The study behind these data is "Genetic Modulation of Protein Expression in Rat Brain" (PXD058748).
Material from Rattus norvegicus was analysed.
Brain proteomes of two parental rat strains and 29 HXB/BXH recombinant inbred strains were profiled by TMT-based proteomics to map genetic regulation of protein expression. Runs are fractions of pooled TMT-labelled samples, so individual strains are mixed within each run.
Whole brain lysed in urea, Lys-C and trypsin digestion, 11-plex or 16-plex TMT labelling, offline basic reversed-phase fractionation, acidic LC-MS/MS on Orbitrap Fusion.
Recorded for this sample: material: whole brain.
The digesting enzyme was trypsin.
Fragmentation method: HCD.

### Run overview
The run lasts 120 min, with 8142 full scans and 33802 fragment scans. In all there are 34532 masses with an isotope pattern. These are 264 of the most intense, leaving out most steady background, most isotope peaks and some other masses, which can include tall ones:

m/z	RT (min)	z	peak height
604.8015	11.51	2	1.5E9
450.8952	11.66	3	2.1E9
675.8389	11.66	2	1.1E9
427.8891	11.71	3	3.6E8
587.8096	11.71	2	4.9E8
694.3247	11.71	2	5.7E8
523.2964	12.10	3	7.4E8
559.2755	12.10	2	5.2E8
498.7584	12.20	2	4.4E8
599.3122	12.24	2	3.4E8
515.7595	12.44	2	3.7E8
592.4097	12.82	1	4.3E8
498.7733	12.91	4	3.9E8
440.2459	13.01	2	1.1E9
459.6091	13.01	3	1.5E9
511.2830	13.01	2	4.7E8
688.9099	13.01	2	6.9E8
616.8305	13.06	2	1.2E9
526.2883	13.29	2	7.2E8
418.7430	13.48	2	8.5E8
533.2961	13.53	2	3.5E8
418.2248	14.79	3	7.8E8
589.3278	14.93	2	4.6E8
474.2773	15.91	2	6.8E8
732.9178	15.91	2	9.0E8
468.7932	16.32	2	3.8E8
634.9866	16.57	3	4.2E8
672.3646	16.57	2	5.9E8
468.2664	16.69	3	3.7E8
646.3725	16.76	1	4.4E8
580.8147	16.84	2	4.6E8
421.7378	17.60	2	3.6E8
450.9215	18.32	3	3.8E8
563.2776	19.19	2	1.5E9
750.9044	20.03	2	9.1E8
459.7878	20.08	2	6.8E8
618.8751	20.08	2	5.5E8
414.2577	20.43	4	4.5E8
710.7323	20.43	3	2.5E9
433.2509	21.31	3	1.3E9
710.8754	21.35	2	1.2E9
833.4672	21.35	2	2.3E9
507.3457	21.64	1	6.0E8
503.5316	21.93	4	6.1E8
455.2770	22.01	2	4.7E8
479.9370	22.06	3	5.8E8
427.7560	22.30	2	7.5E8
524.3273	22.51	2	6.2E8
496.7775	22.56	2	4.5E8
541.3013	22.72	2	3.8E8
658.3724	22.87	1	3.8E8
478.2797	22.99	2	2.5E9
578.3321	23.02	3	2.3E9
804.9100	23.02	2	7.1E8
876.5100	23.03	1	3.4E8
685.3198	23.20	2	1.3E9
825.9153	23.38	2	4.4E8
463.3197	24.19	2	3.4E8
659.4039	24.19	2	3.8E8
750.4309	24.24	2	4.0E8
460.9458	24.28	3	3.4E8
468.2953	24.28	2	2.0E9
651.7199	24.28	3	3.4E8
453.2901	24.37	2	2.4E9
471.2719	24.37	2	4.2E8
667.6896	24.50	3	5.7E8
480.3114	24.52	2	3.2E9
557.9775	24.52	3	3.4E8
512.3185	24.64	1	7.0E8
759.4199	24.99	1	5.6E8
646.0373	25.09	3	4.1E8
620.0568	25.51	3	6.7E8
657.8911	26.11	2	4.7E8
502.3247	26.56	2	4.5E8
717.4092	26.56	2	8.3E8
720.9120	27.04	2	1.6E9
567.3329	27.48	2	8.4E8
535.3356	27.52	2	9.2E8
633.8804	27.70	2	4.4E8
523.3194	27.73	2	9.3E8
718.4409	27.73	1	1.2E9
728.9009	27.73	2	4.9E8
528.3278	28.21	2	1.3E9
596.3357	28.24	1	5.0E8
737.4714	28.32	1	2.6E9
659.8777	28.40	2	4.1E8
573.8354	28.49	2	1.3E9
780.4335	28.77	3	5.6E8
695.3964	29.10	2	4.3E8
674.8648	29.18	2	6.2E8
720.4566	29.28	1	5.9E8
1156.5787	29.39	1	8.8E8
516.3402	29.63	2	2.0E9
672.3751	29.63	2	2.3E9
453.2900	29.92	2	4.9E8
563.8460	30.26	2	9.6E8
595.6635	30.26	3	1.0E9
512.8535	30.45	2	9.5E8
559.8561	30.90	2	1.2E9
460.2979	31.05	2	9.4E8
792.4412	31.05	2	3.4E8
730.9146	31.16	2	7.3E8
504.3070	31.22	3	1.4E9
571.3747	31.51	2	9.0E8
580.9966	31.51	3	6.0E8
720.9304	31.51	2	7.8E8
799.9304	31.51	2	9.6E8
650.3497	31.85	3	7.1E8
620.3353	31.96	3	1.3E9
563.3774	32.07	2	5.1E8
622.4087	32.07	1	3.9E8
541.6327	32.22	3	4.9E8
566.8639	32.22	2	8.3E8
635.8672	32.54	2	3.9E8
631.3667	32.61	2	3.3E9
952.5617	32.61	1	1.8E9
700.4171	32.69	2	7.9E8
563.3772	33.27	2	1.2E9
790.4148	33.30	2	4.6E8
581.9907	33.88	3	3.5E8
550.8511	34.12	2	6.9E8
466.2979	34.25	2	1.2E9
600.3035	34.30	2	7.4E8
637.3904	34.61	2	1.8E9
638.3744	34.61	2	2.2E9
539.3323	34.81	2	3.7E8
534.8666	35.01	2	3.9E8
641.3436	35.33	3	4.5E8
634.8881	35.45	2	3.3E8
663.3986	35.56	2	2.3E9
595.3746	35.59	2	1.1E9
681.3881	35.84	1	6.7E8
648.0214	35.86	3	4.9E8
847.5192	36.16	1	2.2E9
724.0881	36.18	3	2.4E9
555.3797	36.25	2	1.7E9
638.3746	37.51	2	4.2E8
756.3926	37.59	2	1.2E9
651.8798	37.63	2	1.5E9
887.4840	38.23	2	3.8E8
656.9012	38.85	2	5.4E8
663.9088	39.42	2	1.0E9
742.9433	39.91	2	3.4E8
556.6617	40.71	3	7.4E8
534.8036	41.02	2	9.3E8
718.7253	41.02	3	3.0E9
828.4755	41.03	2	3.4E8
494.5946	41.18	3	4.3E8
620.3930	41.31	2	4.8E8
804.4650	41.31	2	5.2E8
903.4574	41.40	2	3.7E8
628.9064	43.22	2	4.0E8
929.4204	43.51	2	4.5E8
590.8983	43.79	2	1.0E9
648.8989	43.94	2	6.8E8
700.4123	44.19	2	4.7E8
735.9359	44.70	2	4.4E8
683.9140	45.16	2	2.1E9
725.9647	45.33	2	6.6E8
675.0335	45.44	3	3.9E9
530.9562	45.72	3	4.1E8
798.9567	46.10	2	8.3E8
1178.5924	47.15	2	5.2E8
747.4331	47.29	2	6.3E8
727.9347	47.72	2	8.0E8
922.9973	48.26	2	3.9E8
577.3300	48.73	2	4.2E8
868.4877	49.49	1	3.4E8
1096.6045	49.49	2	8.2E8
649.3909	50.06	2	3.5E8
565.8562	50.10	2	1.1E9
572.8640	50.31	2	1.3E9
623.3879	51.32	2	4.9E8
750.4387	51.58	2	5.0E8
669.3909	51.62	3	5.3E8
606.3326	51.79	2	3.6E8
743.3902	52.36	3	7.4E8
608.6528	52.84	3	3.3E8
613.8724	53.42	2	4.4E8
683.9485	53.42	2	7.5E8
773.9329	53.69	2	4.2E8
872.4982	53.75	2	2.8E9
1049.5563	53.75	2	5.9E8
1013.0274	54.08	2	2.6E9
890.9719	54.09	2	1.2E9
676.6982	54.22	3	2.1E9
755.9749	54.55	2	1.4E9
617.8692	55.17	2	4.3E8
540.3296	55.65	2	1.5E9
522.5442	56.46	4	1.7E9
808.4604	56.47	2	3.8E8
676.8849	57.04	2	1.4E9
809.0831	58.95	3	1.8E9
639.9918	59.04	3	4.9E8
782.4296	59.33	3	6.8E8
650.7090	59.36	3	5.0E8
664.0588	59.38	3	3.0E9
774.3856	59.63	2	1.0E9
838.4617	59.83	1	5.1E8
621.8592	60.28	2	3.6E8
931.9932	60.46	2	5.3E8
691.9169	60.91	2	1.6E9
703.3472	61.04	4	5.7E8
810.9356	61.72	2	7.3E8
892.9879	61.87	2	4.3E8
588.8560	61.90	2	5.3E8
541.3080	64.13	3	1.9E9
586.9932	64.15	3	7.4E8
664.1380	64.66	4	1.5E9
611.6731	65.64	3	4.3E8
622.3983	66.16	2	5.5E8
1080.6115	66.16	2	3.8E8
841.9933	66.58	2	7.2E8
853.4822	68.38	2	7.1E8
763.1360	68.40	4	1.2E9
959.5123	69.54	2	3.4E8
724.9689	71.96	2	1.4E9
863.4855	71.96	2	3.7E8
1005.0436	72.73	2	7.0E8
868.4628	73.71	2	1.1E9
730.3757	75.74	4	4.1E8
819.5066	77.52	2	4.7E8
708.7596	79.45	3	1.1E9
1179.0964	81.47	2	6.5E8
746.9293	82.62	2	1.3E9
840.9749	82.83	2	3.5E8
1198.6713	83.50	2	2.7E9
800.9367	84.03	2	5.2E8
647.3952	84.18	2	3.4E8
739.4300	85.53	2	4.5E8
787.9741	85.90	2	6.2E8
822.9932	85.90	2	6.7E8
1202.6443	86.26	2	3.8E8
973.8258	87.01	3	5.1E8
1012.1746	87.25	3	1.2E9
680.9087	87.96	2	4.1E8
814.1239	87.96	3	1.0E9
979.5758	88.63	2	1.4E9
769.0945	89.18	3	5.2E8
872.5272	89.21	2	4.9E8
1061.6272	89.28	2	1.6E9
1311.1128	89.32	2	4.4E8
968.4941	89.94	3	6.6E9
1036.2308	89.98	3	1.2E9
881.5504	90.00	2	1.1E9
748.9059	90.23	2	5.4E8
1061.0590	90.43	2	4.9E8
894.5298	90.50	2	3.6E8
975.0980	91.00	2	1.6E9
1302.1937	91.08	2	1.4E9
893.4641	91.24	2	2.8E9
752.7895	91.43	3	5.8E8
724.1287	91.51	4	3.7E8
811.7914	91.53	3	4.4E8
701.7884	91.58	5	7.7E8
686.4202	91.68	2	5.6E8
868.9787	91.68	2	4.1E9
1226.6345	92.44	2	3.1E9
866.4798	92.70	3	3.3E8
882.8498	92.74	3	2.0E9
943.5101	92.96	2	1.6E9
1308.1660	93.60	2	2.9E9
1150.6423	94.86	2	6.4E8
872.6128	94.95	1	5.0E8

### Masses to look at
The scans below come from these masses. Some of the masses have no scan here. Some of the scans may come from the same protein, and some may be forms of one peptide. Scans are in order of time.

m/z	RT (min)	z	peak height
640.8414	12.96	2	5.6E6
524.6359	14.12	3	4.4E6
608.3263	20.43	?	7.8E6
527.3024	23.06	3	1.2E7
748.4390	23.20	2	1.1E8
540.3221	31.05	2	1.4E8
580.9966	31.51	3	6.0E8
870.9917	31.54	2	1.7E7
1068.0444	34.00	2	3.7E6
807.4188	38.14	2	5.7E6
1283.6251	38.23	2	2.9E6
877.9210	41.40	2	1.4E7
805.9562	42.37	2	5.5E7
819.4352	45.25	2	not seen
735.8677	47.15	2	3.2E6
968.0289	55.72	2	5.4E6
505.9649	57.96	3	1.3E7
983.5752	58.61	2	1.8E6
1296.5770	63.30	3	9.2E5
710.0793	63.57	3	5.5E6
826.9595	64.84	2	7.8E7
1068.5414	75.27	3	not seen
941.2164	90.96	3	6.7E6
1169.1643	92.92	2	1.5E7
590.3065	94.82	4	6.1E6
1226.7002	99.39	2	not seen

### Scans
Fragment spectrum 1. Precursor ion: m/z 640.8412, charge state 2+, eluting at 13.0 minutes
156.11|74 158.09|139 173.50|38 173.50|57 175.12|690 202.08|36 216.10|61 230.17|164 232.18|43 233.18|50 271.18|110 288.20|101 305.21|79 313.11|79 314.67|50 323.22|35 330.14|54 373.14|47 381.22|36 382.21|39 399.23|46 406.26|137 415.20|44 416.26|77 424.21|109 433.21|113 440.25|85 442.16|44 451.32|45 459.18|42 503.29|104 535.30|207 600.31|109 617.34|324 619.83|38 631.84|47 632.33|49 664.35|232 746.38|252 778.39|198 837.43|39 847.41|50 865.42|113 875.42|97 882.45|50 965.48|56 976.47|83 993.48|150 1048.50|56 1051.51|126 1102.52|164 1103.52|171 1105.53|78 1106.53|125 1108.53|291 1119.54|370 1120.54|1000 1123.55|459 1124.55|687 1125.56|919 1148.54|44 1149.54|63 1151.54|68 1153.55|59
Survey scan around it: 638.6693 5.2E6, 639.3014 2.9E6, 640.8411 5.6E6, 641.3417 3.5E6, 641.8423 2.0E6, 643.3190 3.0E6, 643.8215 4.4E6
Best candidate: [+304.2071]-TEENSQLR - very strong
Fragment ions: 175.12 y1; 288.20 y2; 416.26 y3; 503.29 y4; 617.34 y5; 746.38 y6; 875.42 y7; 406.26 b1; 535.30 b2; 664.35 b3; 778.39 b4; 865.42 b5; 993.48 b6; 158.09 y1-NH3; 271.18 y2-NH3; 399.23 y3-NH3; 600.31 y5-NH3; 847.41 b5-H2O; 837.43 a5; 965.48 a6; 631.84 prec-H2O++; 632.33 prec-NH3++; 330.14 internal-NSQ; 373.14 internal-EEN; 459.18 internal-ENSQ; 305.21 tag ion

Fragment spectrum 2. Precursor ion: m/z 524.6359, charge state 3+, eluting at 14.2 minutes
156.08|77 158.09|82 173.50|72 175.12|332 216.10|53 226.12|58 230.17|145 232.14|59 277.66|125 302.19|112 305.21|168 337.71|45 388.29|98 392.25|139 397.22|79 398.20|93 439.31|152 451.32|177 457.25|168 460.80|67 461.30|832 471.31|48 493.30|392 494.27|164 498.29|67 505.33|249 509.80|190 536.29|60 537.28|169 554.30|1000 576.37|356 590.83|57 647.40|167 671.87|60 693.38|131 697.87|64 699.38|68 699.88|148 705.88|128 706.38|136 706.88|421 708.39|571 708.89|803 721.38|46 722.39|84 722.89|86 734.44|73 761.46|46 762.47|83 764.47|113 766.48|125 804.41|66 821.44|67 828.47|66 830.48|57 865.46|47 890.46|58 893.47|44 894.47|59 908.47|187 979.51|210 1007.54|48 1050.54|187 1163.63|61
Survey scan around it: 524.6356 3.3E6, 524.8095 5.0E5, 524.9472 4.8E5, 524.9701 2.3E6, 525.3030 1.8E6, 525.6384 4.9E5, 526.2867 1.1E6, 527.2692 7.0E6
Best candidate: [+304.2071]-SLAASQRPPQGR - very strong
Fragment ions: 175.12 y1; 232.14 y2; 457.25 y4; 554.30 y5; 277.66 y5++; 590.83 y11++; 392.25 b1; 505.33 b2; 576.37 b3; 647.40 b4; 734.44 b5; 509.80 b7++; 158.09 y1-NH3; 537.28 y5-NH3; 693.38 y6-NH3; 821.44 y7-NH3; 908.47 y8-NH3; 979.51 y9-NH3; 1050.54 y10-NH3; 1163.63 y11-NH3; 305.21 tag ion

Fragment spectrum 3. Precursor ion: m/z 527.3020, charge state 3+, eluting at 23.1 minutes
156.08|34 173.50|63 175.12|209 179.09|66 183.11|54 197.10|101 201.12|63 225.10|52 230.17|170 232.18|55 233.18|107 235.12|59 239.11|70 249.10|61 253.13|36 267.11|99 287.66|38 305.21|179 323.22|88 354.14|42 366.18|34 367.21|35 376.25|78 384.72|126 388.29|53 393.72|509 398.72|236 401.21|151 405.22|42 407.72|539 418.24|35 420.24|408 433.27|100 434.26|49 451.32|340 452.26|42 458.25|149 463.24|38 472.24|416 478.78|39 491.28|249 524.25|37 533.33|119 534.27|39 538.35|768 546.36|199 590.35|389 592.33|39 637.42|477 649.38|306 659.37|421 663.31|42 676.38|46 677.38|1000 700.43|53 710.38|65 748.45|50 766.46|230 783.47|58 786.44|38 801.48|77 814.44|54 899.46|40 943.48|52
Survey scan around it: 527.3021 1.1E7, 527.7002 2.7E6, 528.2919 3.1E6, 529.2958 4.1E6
Best candidate: [+304.2071]-DLGSHEVSK[+304.2071] - very strong
Fragment ions: 451.32 y1; 538.35 y2; 637.42 y3; 766.46 y4; 452.26 y5++; 420.24 b1; 533.33 b2; 590.35 b3; 677.38 b4; 814.44 b5; 407.72 b5++; 943.48 b6; 472.24 b6++; 748.45 y4-H2O; 659.37 b4-H2O; 398.72 b5-H2O++; 463.24 b6-H2O++; 649.38 a4; 786.44 a5; 197.10 internal-SH-CO; 225.10 internal-SH; 239.11 internal-HE-CO; 249.10 internal-HE-H2O; 267.11 internal-HE; 354.14 internal-SHE; 366.18 internal-HEV; 305.21 tag ion

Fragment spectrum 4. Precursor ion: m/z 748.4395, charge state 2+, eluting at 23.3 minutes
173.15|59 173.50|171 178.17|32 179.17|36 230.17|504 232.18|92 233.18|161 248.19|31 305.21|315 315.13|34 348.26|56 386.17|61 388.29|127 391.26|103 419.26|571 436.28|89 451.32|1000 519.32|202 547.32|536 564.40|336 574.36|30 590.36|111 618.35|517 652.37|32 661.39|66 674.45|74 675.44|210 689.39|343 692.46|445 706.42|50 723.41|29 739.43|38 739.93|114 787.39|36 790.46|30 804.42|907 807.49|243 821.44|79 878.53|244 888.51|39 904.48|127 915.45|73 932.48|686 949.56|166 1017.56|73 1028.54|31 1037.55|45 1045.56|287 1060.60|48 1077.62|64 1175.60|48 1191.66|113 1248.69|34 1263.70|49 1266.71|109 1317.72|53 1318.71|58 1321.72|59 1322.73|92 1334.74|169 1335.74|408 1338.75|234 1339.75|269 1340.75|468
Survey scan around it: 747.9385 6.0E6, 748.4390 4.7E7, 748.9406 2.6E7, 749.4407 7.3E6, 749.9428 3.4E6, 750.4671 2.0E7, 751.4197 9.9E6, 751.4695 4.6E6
Best candidate: [+304.2071]-NQAADQIK[+304.2071] - very strong
Fragment ions: 451.32 y1; 564.40 y2; 692.46 y3; 807.49 y4; 878.53 y5; 949.56 y6; 1077.62 y7; 419.26 b1; 547.32 b2; 618.35 b3; 689.39 b4; 804.42 b5; 932.48 b6; 1045.56 b7; 674.45 y3-H2O; 675.44 y3-NH3; 790.46 y4-NH3; 1060.60 y7-NH3; 787.39 b5-NH3; 915.45 b6-NH3; 1028.54 b7-NH3; 391.26 a1; 519.32 a2; 590.36 a3; 661.39 a4; 904.48 a6; 1017.56 a7; 739.43 prec-H2O++; 739.93 prec-NH3++; 315.13 internal-ADQ; 386.17 internal-QAAD; 305.21 tag ion

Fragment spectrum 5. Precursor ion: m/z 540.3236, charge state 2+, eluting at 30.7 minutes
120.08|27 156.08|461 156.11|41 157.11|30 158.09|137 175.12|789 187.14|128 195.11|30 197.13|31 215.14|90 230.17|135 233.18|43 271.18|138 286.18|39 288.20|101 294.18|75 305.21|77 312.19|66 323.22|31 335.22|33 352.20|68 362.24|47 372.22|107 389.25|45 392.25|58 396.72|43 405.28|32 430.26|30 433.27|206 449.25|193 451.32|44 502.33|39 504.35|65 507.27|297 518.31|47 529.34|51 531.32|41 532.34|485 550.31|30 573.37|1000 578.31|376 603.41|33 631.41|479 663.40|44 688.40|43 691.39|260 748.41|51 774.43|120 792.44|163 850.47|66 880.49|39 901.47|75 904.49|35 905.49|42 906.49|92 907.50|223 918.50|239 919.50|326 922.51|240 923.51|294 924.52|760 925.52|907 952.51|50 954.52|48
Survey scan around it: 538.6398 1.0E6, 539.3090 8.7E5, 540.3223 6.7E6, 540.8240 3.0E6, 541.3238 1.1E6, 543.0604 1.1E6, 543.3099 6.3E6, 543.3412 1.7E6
Best candidate: [+304.2071]-SDALTLR - very strong
Fragment ions: 175.12 y1; 288.20 y2; 389.25 y3; 502.33 y4; 573.37 y5; 688.40 y6; 392.25 b1; 507.27 b2; 578.31 b3; 691.39 b4; 792.44 b5; 157.11 y1-H2O; 158.09 y1-NH3; 271.18 y2-NH3; 372.22 y3-NH3; 774.43 b5-H2O; 550.31 a3; 663.40 a4; 531.32 prec-H2O++; 286.18 internal-ALT; 305.21 tag ion

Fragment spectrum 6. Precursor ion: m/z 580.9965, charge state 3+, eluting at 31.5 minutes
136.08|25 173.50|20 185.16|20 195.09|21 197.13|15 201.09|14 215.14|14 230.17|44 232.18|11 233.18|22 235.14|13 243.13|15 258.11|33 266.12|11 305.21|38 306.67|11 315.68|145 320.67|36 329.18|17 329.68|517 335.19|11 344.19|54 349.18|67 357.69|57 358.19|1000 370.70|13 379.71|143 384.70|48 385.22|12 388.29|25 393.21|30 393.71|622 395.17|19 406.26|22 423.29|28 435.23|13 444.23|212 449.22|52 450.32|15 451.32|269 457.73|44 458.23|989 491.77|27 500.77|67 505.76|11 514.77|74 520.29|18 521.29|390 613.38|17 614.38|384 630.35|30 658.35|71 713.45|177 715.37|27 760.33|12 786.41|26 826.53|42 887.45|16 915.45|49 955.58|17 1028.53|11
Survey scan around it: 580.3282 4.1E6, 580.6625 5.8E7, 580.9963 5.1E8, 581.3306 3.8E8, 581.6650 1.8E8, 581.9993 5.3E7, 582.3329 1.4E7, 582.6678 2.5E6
Best candidate: [+304.2071]-TDHGAEIVYK[+304.2071] - very strong
Fragment ions: 451.32 y1; 614.38 y2; 713.45 y3; 826.53 y4; 955.58 y5; 406.26 b1; 521.29 b2; 658.35 b3; 329.68 b3++; 715.37 b4; 358.19 b4++; 786.41 b5; 393.71 b5++; 915.45 b6; 458.23 b6++; 1028.53 b7; 514.77 b7++; 320.67 b3-H2O++; 349.18 b4-H2O++; 384.70 b5-H2O++; 449.22 b6-H2O++; 505.76 b7-H2O++; 630.35 a3; 887.45 a6; 195.09 internal-HG; 201.09 internal-AE; 215.14 internal-EI-CO; 243.13 internal-EI; 258.11 internal-GAE; 266.12 internal-HGA; 395.17 internal-HGAE; 136.08 imm Y; 305.21 tag ion

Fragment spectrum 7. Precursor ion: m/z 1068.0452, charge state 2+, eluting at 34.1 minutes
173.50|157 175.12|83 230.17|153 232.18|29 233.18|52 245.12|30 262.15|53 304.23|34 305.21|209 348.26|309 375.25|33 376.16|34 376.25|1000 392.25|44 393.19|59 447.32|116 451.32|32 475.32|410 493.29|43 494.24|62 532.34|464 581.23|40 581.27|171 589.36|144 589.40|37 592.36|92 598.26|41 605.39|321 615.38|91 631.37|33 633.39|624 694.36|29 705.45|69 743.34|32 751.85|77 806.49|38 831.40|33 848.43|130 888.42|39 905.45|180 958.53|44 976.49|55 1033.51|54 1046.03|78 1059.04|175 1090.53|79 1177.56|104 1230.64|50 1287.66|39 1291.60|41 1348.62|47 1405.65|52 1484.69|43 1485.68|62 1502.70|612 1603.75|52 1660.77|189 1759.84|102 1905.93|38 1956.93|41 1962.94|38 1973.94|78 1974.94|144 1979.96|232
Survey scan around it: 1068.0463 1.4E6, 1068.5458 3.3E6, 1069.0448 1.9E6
Best candidate: [+304.2071]-AVGTPGGNSGGAGPGISTMSR - very strong
Fragment ions: 175.12 y1; 262.15 y2; 393.19 y3; 494.24 y4; 581.27 y5; 694.36 y6; 848.43 y8; 905.45 y9; 976.49 y10; 1033.51 y11; 1090.53 y12; 1177.56 y13; 1291.60 y14; 1348.62 y15; 1405.65 y16; 1502.70 y17; 751.85 y17++; 1603.75 y18; 1660.77 y19; 1759.84 y20; 376.25 b1; 475.32 b2; 532.34 b3; 633.39 b4; 958.53 b8; 1230.64 b12; 1287.66 b13; 245.12 y2-NH3; 376.16 y3-NH3; 831.40 y8-NH3; 888.42 y9-NH3; 1484.69 y17-H2O; 1485.68 y17-NH3; 743.34 y17-NH3++; 615.38 b4-H2O; 348.26 a1; 447.32 a2; 605.39 a4; 1059.04 prec-H2O++; 305.21 tag ion

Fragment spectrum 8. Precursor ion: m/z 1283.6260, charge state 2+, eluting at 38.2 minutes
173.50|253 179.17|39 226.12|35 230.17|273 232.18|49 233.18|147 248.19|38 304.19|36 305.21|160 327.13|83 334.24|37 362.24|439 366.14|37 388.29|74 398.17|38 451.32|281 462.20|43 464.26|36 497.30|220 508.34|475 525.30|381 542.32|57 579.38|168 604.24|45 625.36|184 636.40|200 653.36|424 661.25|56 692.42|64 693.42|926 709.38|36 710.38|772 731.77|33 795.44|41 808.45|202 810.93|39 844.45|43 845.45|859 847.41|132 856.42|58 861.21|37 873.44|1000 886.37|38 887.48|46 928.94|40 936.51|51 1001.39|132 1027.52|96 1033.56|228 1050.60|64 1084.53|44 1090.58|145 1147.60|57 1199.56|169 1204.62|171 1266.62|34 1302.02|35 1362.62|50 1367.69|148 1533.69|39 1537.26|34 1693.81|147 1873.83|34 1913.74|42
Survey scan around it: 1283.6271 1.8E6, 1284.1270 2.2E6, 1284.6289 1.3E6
Best candidate: [+304.2071]-GYQGYPGGDYGGGPQDGGAGK[+304.2071] - very strong
Fragment ions: 451.32 y1; 508.34 y2; 579.38 y3; 636.40 y4; 693.42 y5; 808.45 y6; 936.51 y7; 1033.56 y8; 1090.58 y9; 1147.60 y10; 1204.62 y11; 1367.69 y12; 1693.81 y16; 847.41 y16++; 928.94 y17++; 362.24 b1; 525.30 b2; 653.36 b3; 710.38 b4; 873.44 b5; 1027.52 b7; 1084.53 b8; 1199.56 b9; 1362.62 b10; 1533.69 b13; 1873.83 b16; 856.42 b5-NH3; 334.24 a1; 497.30 a2; 625.36 a3; 845.45 a5; 226.12 internal-PQ; 327.13 internal-PGGD; 398.17 internal-GPQD; 305.21 tag ion

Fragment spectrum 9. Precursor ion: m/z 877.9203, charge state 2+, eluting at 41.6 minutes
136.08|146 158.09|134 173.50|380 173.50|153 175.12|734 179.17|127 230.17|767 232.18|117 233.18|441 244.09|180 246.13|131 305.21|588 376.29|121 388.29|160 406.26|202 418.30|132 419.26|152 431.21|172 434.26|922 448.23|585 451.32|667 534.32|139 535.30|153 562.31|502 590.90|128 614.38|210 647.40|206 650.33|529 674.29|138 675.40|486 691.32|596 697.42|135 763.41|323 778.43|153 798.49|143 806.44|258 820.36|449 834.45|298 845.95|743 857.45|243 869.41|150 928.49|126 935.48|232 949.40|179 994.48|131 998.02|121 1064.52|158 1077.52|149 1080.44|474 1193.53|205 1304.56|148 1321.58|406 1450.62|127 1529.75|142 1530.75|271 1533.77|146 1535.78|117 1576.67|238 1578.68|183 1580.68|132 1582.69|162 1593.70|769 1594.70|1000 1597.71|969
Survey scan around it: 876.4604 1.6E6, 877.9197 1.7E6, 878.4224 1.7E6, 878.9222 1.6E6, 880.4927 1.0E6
Best candidate: [+304.2071]-EQLMEENEC[+57.0215]LR - very strong
Fragment ions: 175.12 y1; 448.23 y3; 691.32 y5; 820.36 y6; 949.40 y7; 1080.44 y8; 1193.53 y9; 1321.58 y10; 434.26 b1; 562.31 b2; 675.40 b3; 806.44 b4; 935.48 b5; 1064.52 b6; 158.09 y1-NH3; 431.21 y3-NH3; 674.29 y5-NH3; 1304.56 y10-NH3; 1450.62 b9-NH3; 406.26 a1; 534.32 a2; 647.40 a3; 869.41 prec-NH3++; 305.21 tag ion

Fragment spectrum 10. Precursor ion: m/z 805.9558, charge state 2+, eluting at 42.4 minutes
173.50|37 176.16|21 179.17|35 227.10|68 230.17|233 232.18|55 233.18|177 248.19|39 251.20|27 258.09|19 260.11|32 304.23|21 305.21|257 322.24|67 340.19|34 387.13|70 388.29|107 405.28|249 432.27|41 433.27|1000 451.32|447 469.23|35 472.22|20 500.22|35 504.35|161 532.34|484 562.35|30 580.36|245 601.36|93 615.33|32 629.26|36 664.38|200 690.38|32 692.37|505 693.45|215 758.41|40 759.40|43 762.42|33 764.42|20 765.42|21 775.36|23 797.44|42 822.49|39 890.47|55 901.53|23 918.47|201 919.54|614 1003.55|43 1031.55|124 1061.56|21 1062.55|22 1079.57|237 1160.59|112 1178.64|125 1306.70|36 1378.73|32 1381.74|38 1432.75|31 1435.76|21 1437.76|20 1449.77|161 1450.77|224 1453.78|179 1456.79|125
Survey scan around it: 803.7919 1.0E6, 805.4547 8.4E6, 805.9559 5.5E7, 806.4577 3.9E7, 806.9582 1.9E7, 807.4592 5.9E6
Best candidate: [+304.2071]-QVC[+57.0215]PELEK[+304.2071] - very strong
Fragment ions: 451.32 y1; 580.36 y2; 693.45 y3; 822.49 y4; 919.54 y5; 1079.57 y6; 1178.64 y7; 433.27 b1; 532.34 b2; 692.37 b3; 918.47 b5; 1031.55 b6; 1160.59 b7; 562.35 y2-H2O; 901.53 y5-H2O; 1061.56 y6-H2O; 1062.55 y6-NH3; 405.28 a1; 504.35 a2; 664.38 a3; 890.47 a5; 1003.55 a6; 797.44 prec-NH3++; 227.10 internal-PE; 258.09 internal-C[+57.0215]P; 260.11 internal-VC[+57.0215]; 340.19 internal-PEL; 387.13 internal-C[+57.0215]PE; 469.23 internal-PELE; 500.22 internal-C[+57.0215]PEL; 305.21 tag ion

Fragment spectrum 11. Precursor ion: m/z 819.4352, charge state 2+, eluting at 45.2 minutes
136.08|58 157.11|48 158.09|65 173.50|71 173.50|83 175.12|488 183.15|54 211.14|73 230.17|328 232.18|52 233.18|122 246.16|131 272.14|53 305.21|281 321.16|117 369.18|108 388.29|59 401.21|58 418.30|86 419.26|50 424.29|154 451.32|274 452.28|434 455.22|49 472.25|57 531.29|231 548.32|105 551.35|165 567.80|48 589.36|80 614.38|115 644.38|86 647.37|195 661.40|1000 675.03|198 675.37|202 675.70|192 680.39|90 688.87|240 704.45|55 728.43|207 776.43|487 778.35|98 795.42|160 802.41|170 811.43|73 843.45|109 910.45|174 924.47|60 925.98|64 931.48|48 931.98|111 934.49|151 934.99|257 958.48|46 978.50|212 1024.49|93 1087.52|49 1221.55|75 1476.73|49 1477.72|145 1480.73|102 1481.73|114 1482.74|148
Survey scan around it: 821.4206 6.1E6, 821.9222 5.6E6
Best candidate: [+304.2071]-FVEDDNYK[+304.2071] - very strong
Fragment ions: 451.32 y1; 614.38 y2; 728.43 y3; 843.45 y4; 958.48 y5; 1087.52 y6; 452.28 b1; 551.35 b2; 680.39 b3; 795.42 b4; 910.45 b5; 1024.49 b6; 424.29 a1; 136.08 imm Y; 305.21 tag ion

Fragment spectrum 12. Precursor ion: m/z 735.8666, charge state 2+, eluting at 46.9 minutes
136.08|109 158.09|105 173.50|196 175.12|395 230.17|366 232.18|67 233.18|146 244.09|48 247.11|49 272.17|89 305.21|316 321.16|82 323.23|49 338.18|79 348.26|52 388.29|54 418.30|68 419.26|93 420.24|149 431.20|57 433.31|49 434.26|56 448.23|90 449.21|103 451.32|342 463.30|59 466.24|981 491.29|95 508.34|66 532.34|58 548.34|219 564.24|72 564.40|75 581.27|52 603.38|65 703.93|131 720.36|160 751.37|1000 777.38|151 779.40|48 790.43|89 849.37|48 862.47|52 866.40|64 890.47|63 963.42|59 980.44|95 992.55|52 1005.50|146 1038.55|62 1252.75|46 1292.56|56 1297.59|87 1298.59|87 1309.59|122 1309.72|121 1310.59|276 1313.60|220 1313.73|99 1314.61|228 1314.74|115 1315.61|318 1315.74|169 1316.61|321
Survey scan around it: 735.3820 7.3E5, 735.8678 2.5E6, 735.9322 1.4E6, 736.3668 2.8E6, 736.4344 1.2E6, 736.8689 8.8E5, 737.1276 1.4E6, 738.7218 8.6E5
Best candidate: [+304.2071]-WNDGLDQYR - very strong
Fragment ions: 175.12 y1; 338.18 y2; 466.24 y3; 581.27 y4; 751.37 y6; 866.40 y7; 980.44 y8; 491.29 b1; 720.36 b3; 777.38 b4; 890.47 b5; 1005.50 b6; 158.09 y1-NH3; 321.16 y2-NH3; 448.23 y3-H2O; 449.21 y3-NH3; 564.24 y4-NH3; 849.37 y7-NH3; 963.42 y8-NH3; 463.30 a1; 862.47 a5; 244.09 internal-DQ; 136.08 imm Y; 305.21 tag ion

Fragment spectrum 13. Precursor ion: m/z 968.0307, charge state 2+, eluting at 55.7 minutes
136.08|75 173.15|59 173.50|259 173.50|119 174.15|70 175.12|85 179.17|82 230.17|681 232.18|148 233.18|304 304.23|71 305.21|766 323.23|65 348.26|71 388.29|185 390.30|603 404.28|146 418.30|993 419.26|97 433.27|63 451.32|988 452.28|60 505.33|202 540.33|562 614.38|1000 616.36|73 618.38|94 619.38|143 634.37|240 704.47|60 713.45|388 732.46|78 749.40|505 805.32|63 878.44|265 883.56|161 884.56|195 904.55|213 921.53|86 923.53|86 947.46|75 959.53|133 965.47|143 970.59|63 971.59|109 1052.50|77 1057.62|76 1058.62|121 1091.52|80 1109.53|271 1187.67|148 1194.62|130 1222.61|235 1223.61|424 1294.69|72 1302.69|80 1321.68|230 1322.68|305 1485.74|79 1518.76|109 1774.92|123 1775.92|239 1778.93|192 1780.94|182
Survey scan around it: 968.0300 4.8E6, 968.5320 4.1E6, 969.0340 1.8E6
Best candidate: [+304.2071]-ISEDESSGLVYK[+304.2071] - very strong
Fragment ions: 451.32 y1; 614.38 y2; 713.45 y3; 883.56 y5; 970.59 y6; 1057.62 y7; 418.30 b1; 505.33 b2; 634.37 b3; 749.40 b4; 878.44 b5; 965.47 b6; 1052.50 b7; 1109.53 b8; 1222.61 b9; 1321.68 b10; 616.36 b3-H2O; 947.46 b6-H2O; 1091.52 b8-H2O; 390.30 a1; 1194.62 a9; 959.53 prec-NH3++; 136.08 imm Y; 305.21 tag ion; 1322.68 b10 M+1

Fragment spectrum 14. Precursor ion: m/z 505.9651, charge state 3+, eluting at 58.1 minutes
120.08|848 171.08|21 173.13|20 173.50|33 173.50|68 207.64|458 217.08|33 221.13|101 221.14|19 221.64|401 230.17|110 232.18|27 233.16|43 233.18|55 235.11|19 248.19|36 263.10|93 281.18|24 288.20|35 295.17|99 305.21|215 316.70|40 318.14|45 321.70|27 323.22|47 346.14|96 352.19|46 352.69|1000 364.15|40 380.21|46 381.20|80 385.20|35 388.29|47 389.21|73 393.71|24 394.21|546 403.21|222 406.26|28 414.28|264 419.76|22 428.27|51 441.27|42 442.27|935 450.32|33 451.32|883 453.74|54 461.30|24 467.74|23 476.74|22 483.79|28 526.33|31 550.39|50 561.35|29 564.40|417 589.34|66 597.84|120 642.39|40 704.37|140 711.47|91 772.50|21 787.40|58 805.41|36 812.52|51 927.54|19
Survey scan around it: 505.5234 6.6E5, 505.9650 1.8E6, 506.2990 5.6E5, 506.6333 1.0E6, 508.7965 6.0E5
Best candidate: [+304.2071]-HFDTFLK[+304.2071] - very strong
Fragment ions: 451.32 y1; 564.40 y2; 711.47 y3; 812.52 y4; 927.54 y5; 442.27 b1; 221.64 b1++; 589.34 b2; 295.17 b2++; 704.37 b3; 352.69 b3++; 805.41 b4; 403.21 b4++; 476.74 b5++; 787.40 b4-H2O; 394.21 b4-H2O++; 467.74 b5-H2O++; 414.28 a1; 561.35 a2; 217.08 internal-DT; 235.11 internal-FD-CO; 263.10 internal-FD; 346.14 internal-FDT-H2O; 364.15 internal-FDT; 120.08 imm F; 305.21 tag ion

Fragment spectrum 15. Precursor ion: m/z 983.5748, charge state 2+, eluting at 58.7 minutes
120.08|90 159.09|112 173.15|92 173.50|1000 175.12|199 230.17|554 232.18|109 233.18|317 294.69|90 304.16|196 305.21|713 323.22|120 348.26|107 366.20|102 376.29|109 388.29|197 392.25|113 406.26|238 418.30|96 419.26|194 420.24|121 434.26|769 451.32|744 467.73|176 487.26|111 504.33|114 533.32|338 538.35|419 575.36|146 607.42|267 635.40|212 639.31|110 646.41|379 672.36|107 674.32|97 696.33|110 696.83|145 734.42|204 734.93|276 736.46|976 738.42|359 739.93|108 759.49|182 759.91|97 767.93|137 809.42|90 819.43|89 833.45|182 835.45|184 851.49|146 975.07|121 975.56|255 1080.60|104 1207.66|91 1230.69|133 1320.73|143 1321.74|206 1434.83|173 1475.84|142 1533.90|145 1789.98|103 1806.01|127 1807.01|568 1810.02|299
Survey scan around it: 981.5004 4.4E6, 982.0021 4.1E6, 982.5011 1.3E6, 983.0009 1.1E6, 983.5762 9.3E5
Best candidate: [+304.2071]-EVLLQVEDERK[+304.2071] - very strong
Fragment ions: 451.32 y1; 607.42 y2; 736.46 y3; 851.49 y4; 1207.66 y7; 1320.73 y8; 434.26 b1; 533.32 b2; 646.41 b3; 759.49 b4; 1230.69 b8; 406.26 a1; 975.07 prec-NH3++; 305.21 tag ion; 975.56 prec-NH3++ M+1; 1321.74 y8 M+1

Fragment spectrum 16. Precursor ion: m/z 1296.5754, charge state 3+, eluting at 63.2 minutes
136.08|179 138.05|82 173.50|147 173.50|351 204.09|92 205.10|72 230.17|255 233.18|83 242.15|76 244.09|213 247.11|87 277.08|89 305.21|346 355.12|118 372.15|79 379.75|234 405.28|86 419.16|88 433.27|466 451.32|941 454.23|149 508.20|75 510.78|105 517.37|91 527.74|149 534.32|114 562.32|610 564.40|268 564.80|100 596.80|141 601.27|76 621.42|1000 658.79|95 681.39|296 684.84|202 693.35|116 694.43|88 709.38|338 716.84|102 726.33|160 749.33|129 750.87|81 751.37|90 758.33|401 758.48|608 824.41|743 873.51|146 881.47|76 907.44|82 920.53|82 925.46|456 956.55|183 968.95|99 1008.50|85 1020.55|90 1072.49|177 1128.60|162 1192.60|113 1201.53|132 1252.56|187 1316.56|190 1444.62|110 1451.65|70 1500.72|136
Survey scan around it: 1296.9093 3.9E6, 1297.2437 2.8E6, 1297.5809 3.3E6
Best candidate: [+304.2071]-QEFDTM[+15.9949]EDQAGDYTMLQDQEGDM[+15.9949]DHGLK[+304.2071] - very strong
Fragment ions: 451.32 y1; 564.40 y2; 621.42 y3; 758.48 y4; 379.75 y4++; 873.51 y5; 1020.55 y6; 510.78 y6++; 1192.60 y8; 596.80 y8++; 968.95 y14++; 433.27 b1; 562.32 b2; 709.38 b3; 824.41 b4; 925.46 b5; 1072.49 b6; 1201.53 b7; 1316.56 b8; 1444.62 b9; 956.55 y6-CH4SO; 1128.60 y8-CH4SO; 564.80 y8-CH4SO++; 716.84 y10-NH3++; 1500.72 y11-CH4SO; 907.44 b5-H2O; 1008.50 b6-CH4SO; 1252.56 b8-CH4SO; 1451.65 b10-CH4SO; 405.28 a1; 534.32 a2; 681.39 a3; 242.15 internal-LQ; 244.09 internal-DQ; 277.08 internal-M[+15.9949]E; 372.15 internal-QDQ; 136.08 imm Y; 305.21 tag ion

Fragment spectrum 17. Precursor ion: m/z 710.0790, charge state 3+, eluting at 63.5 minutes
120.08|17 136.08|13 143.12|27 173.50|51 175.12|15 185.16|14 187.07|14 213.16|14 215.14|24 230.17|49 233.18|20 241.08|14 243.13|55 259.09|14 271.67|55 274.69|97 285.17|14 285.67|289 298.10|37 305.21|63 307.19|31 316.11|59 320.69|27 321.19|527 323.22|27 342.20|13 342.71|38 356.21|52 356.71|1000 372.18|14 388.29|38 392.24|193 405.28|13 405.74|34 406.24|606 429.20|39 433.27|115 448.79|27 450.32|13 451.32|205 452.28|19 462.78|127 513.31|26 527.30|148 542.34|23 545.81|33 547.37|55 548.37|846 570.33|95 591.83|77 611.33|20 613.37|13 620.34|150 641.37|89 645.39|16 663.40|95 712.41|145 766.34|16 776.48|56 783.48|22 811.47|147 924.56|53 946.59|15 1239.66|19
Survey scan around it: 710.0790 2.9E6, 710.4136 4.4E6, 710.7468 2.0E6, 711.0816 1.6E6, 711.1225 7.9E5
Best candidate: [+304.2071]-QHAAVLEEGILDPK[+304.2071] - very strong
Fragment ions: 451.32 y1; 548.37 y2; 274.69 y2++; 663.40 y3; 776.48 y4; 946.59 y6; 433.27 b1; 570.33 b2; 285.67 b2++; 641.37 b3; 321.19 b3++; 712.41 b4; 356.71 b4++; 811.47 b5; 406.24 b5++; 924.56 b6; 462.78 b6++; 527.30 b7++; 591.83 b8++; 1239.66 b9; 620.34 b9++; 645.39 y3-H2O; 611.33 b9-H2O++; 405.28 a1; 542.34 a2; 613.37 a3; 783.48 a5; 185.16 internal-VL-CO; 187.07 internal-EG; 213.16 internal-VL; 215.14 internal-LE-CO; 241.08 internal-EE-H2O; 243.13 internal-LE; 259.09 internal-EE; 298.10 internal-EEG-H2O; 316.11 internal-EEG; 342.20 internal-VLE; 372.18 internal-LEE; 429.20 internal-LEEG; 305.21 tag ion

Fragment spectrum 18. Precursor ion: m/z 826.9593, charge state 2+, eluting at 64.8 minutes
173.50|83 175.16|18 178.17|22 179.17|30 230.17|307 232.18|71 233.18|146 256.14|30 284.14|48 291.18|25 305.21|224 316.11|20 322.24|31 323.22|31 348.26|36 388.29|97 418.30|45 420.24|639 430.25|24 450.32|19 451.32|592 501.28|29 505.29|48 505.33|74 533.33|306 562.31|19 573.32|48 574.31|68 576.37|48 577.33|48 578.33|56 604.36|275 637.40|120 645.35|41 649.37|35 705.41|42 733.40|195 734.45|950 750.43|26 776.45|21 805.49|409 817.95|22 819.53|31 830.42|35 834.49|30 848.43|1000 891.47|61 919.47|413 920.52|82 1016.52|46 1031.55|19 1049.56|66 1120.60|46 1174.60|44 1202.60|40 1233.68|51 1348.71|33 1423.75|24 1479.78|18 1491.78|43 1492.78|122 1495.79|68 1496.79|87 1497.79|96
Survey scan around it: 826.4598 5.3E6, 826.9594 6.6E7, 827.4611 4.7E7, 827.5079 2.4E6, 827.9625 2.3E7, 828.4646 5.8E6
Best candidate: [+304.2071]-DLAEDAPWK[+304.2071] - very strong
Fragment ions: 451.32 y1; 637.40 y2; 734.45 y3; 805.49 y4; 920.52 y5; 1049.56 y6; 1120.60 y7; 1233.68 y8; 420.24 b1; 533.33 b2; 604.36 b3; 733.40 b4; 848.43 b5; 919.47 b6; 1016.52 b7; 1202.60 b8; 1031.55 y6-H2O; 830.42 b5-H2O; 505.33 a2; 576.37 a3; 705.41 a4; 891.47 a6; 1174.60 a8; 817.95 prec-H2O++; 256.14 internal-PW-CO; 284.14 internal-PW; 316.11 internal-AED; 305.21 tag ion

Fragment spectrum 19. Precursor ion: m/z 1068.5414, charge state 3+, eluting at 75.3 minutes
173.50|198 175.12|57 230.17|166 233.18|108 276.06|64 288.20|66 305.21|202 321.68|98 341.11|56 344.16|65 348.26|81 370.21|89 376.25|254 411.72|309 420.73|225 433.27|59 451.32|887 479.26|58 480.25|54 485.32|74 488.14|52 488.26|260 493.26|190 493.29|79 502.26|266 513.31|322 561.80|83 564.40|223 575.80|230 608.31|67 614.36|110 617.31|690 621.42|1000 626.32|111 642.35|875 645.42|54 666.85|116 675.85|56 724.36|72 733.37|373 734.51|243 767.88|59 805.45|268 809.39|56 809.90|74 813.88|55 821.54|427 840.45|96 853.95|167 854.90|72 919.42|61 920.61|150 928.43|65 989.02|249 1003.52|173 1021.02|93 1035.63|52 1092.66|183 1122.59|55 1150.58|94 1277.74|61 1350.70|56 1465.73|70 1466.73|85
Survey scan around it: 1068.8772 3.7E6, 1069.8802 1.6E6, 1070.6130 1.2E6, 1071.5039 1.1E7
Best candidate: [+304.2071]-AHEPTYFTVDC[+57.0215]TEAGQGDVSIGIK[+304.2071] - very strong
Fragment ions: 451.32 y1; 564.40 y2; 621.42 y3; 734.51 y4; 821.54 y5; 920.61 y6; 1035.63 y7; 1092.66 y8; 1277.74 y10; 376.25 b1; 513.31 b2; 642.35 b3; 321.68 b3++; 370.21 b4++; 840.45 b5; 420.73 b5++; 1003.52 b6; 502.26 b6++; 1150.58 b7; 575.80 b7++; 626.32 b8++; 1350.70 b9; 675.85 b9++; 1465.73 b10; 733.37 b10++; 928.43 b13++; 411.72 b5-H2O++; 493.26 b6-H2O++; 617.31 b8-H2O++; 666.85 b9-H2O++; 724.36 b10-H2O++; 854.90 b12-H2O++; 919.42 b13-H2O++; 348.26 a1; 485.32 a2; 614.36 a3; 1122.59 a7; 276.06 internal-DC[+57.0215]; 305.21 tag ion; 1466.73 b10 M+1

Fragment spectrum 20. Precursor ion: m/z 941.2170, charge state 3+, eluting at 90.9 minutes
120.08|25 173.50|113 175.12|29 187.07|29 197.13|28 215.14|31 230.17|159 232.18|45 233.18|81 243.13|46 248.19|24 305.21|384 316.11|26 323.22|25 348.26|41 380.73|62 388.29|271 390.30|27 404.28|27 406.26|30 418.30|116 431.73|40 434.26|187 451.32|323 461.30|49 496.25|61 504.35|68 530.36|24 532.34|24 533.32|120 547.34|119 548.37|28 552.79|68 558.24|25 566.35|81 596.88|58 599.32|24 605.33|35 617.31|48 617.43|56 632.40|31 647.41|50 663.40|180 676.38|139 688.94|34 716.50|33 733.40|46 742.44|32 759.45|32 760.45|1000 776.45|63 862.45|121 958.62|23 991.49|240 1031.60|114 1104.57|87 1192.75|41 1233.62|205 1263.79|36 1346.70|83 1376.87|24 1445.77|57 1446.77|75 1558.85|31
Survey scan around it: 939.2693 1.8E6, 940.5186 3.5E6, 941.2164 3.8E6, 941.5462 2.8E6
Best candidate: [+304.2071]-EIEGEEIEIVLAK[+304.2071]PPDK[+304.2071] - very strong
Fragment ions: 451.32 y1; 566.35 y2; 663.40 y3; 760.45 y4; 380.73 y4++; 1192.75 y5; 596.88 y5++; 1263.79 y6; 632.40 y6++; 1376.87 y7; 688.94 y7++; 434.26 b1; 547.34 b2; 676.38 b3; 733.40 b4; 862.45 b5; 991.49 b6; 1104.57 b7; 1233.62 b8; 1346.70 b9; 1445.77 b10; 1558.85 b11; 1031.60 b13++; 742.44 y4-H2O; 406.26 a1; 187.07 internal-EG; 215.14 internal-IE-CO; 243.13 internal-IE; 316.11 internal-EGE; 504.35 internal-AK[+304.2071]; 530.36 internal-K[+304.2071]P; 617.43 internal-LAK[+304.2071]; 716.50 internal-VLAK[+304.2071]; 305.21 tag ion; 1446.77 b10 M+1

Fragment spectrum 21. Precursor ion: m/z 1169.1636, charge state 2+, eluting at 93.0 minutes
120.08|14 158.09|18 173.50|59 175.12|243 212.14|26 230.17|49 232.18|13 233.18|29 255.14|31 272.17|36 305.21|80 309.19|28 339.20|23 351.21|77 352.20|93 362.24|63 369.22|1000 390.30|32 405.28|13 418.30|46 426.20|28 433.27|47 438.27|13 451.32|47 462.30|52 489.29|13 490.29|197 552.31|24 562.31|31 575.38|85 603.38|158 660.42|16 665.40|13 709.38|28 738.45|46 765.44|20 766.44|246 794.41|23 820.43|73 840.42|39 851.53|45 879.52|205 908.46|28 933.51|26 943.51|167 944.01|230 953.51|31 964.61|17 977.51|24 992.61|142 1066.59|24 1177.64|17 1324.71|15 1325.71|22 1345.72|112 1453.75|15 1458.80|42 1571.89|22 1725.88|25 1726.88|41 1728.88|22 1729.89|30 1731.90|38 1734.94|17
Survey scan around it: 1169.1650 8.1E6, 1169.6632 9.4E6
Best candidate: [+304.2071]-GQIYILPIQVNPVNDPPR - very strong
Fragment ions: 175.12 y1; 272.17 y2; 369.22 y3; 794.41 y7; 908.46 y8; 1345.72 y12; 1458.80 y13; 1571.89 y14; 1734.94 y15; 362.24 b1; 490.29 b2; 603.38 b3; 766.44 b4; 879.52 b5; 992.61 b6; 158.09 y1-NH3; 255.14 y2-NH3; 351.21 y3-H2O; 352.20 y3-NH3; 462.30 a2; 575.38 a3; 738.45 a4; 851.53 a5; 964.61 a6; 339.20 internal-PIQ; 426.20 internal-PVND; 438.27 internal-PIQV; 552.31 internal-PIQVN; 305.21 tag ion

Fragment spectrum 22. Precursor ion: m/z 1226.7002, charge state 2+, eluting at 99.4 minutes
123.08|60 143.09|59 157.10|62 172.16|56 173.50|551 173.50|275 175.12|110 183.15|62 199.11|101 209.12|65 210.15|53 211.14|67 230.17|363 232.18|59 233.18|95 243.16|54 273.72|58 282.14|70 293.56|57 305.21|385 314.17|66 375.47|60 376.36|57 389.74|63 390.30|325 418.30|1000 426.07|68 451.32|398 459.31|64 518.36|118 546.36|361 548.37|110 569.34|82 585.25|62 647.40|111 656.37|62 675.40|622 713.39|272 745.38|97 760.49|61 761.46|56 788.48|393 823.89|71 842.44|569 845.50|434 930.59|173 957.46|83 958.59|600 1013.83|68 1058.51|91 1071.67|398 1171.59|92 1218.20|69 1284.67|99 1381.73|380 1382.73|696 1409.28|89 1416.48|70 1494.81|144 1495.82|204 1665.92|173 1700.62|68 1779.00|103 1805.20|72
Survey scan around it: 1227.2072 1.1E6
Best candidate: [+304.2071]-LQELGLLPLLTDEGSVRPTP - very strong
Fragment ions: 314.17 y3; 569.34 y5; 656.37 y6; 713.39 y7; 842.44 y8; 957.46 y9; 1058.51 y10; 1171.59 y11; 1284.67 y12; 1381.73 y13; 1494.81 y14; 418.30 b1; 546.36 b2; 675.40 b3; 788.48 b4; 845.50 b5; 958.59 b6; 1071.67 b7; 199.11 y2-H2O; 390.30 a1; 518.36 a2; 647.40 a3; 760.49 a4; 930.59 a6; 1218.20 prec-NH3++; 183.15 internal-LP-CO; 211.14 internal-LP; 305.21 tag ion; 1495.82 y14 M+1

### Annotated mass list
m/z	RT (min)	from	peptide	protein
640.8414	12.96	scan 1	[+304.2071]-TEENSQLR	Vwa5a
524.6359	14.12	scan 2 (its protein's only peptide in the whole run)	[+304.2071]-SLAASQRPPQGR	Dolichol-phosphate mannosyltransferase subunit 1 (A6JXN6) (rests on one peptide)
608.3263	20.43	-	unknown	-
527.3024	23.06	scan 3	[+304.2071]-DLGSHEVSK[+304.2071]	Vwa5a
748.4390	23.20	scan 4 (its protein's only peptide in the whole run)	[+304.2071]-NQAADQIK[+304.2071]	Suclg2 (rests on one peptide)
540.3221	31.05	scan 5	[+304.2071]-SDALTLR	Atp6v1d
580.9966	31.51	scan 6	[+304.2071]-TDHGAEIVYK[+304.2071]	Mapt
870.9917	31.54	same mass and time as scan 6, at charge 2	[+304.2071]-TDHGAEIVYK[+304.2071]	Mapt
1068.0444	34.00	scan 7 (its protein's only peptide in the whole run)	[+304.2071]-AVGTPGGNSGGAGPGISTMSR	Prrc2a (rests on one peptide)
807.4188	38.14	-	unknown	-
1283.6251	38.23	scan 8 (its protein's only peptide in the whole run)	[+304.2071]-GYQGYPGGDYGGGPQDGGAGK[+304.2071]	Arid1a (rests on one peptide)
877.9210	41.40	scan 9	[+304.2071]-EQLMEENEC[+57.0215]LR	Bltp3b
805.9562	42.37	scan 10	[+304.2071]-QVC[+57.0215]PELEK[+304.2071]	Acsf2
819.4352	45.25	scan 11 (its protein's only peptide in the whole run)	[+304.2071]-FVEDDNYK[+304.2071]	Ralgps2 (rests on one peptide)
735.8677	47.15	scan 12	[+304.2071]-WNDGLDQYR	Papss1
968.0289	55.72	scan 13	[+304.2071]-ISEDESSGLVYK[+304.2071]	Bltp3b
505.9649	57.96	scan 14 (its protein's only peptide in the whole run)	[+304.2071]-HFDTFLK[+304.2071]	Tpmt (rests on one peptide)
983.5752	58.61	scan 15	[+304.2071]-EVLLQVEDERK[+304.2071]	Myh11
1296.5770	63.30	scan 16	[+304.2071]-QEFDTM[+15.9949]EDQAGDYTMLQDQEGDM[+15.9949]DHGLK[+304.2071]	Mapt
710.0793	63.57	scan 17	[+304.2071]-QHAAVLEEGILDPK[+304.2071]	a variant or close relative of Papss1
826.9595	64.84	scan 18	[+304.2071]-DLAEDAPWK[+304.2071]	Flna
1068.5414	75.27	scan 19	[+304.2071]-AHEPTYFTVDC[+57.0215]TEAGQGDVSIGIK[+304.2071]	Flna
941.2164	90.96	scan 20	[+304.2071]-EIEGEEIEIVLAK[+304.2071]PPDK[+304.2071]	Hnrnpr
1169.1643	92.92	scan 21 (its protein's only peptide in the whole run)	[+304.2071]-GQIYILPIQVNPVNDPPR	Cspg4 (rests on one peptide)
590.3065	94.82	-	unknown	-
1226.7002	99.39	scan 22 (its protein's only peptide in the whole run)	[+304.2071]-LQELGLLPLLTDEGSVRPTP	Smug1 (rests on one peptide)

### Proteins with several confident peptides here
- Scans 1 and 3: 2 peptides of von Willebrand factor A domain-containing protein 5A (Vwa5a, Q75WE7). These scans cover residues 298-305 and 558-566 of its 822 residues.
- Scans 6 and 16: 2 peptides of Microtubule-associated protein tau (Mapt, P19332). These scans cover residues 6-33 and 697-706 of its 752 residues.
- Scans 9 and 13: 2 peptides of Similar to CG31653-PA, isoform CRA_a (Bltp3b, A6IFS5). These scans cover residues 974-985 and 1422-1432 of its 1467 residues.
- Scans 12 and 17: 2 peptides of Bifunctional 3'-phosphoadenosine 5'-phosphosulfate synthase 1 (Papss1, A0A0G2K0L0) or of its close relatives.
- Scans 18 and 19: 2 peptides of Filamin A (Flna, A0A8I5ZV49). These scans cover residues 34-42 and 786-809 of its 2647 residues.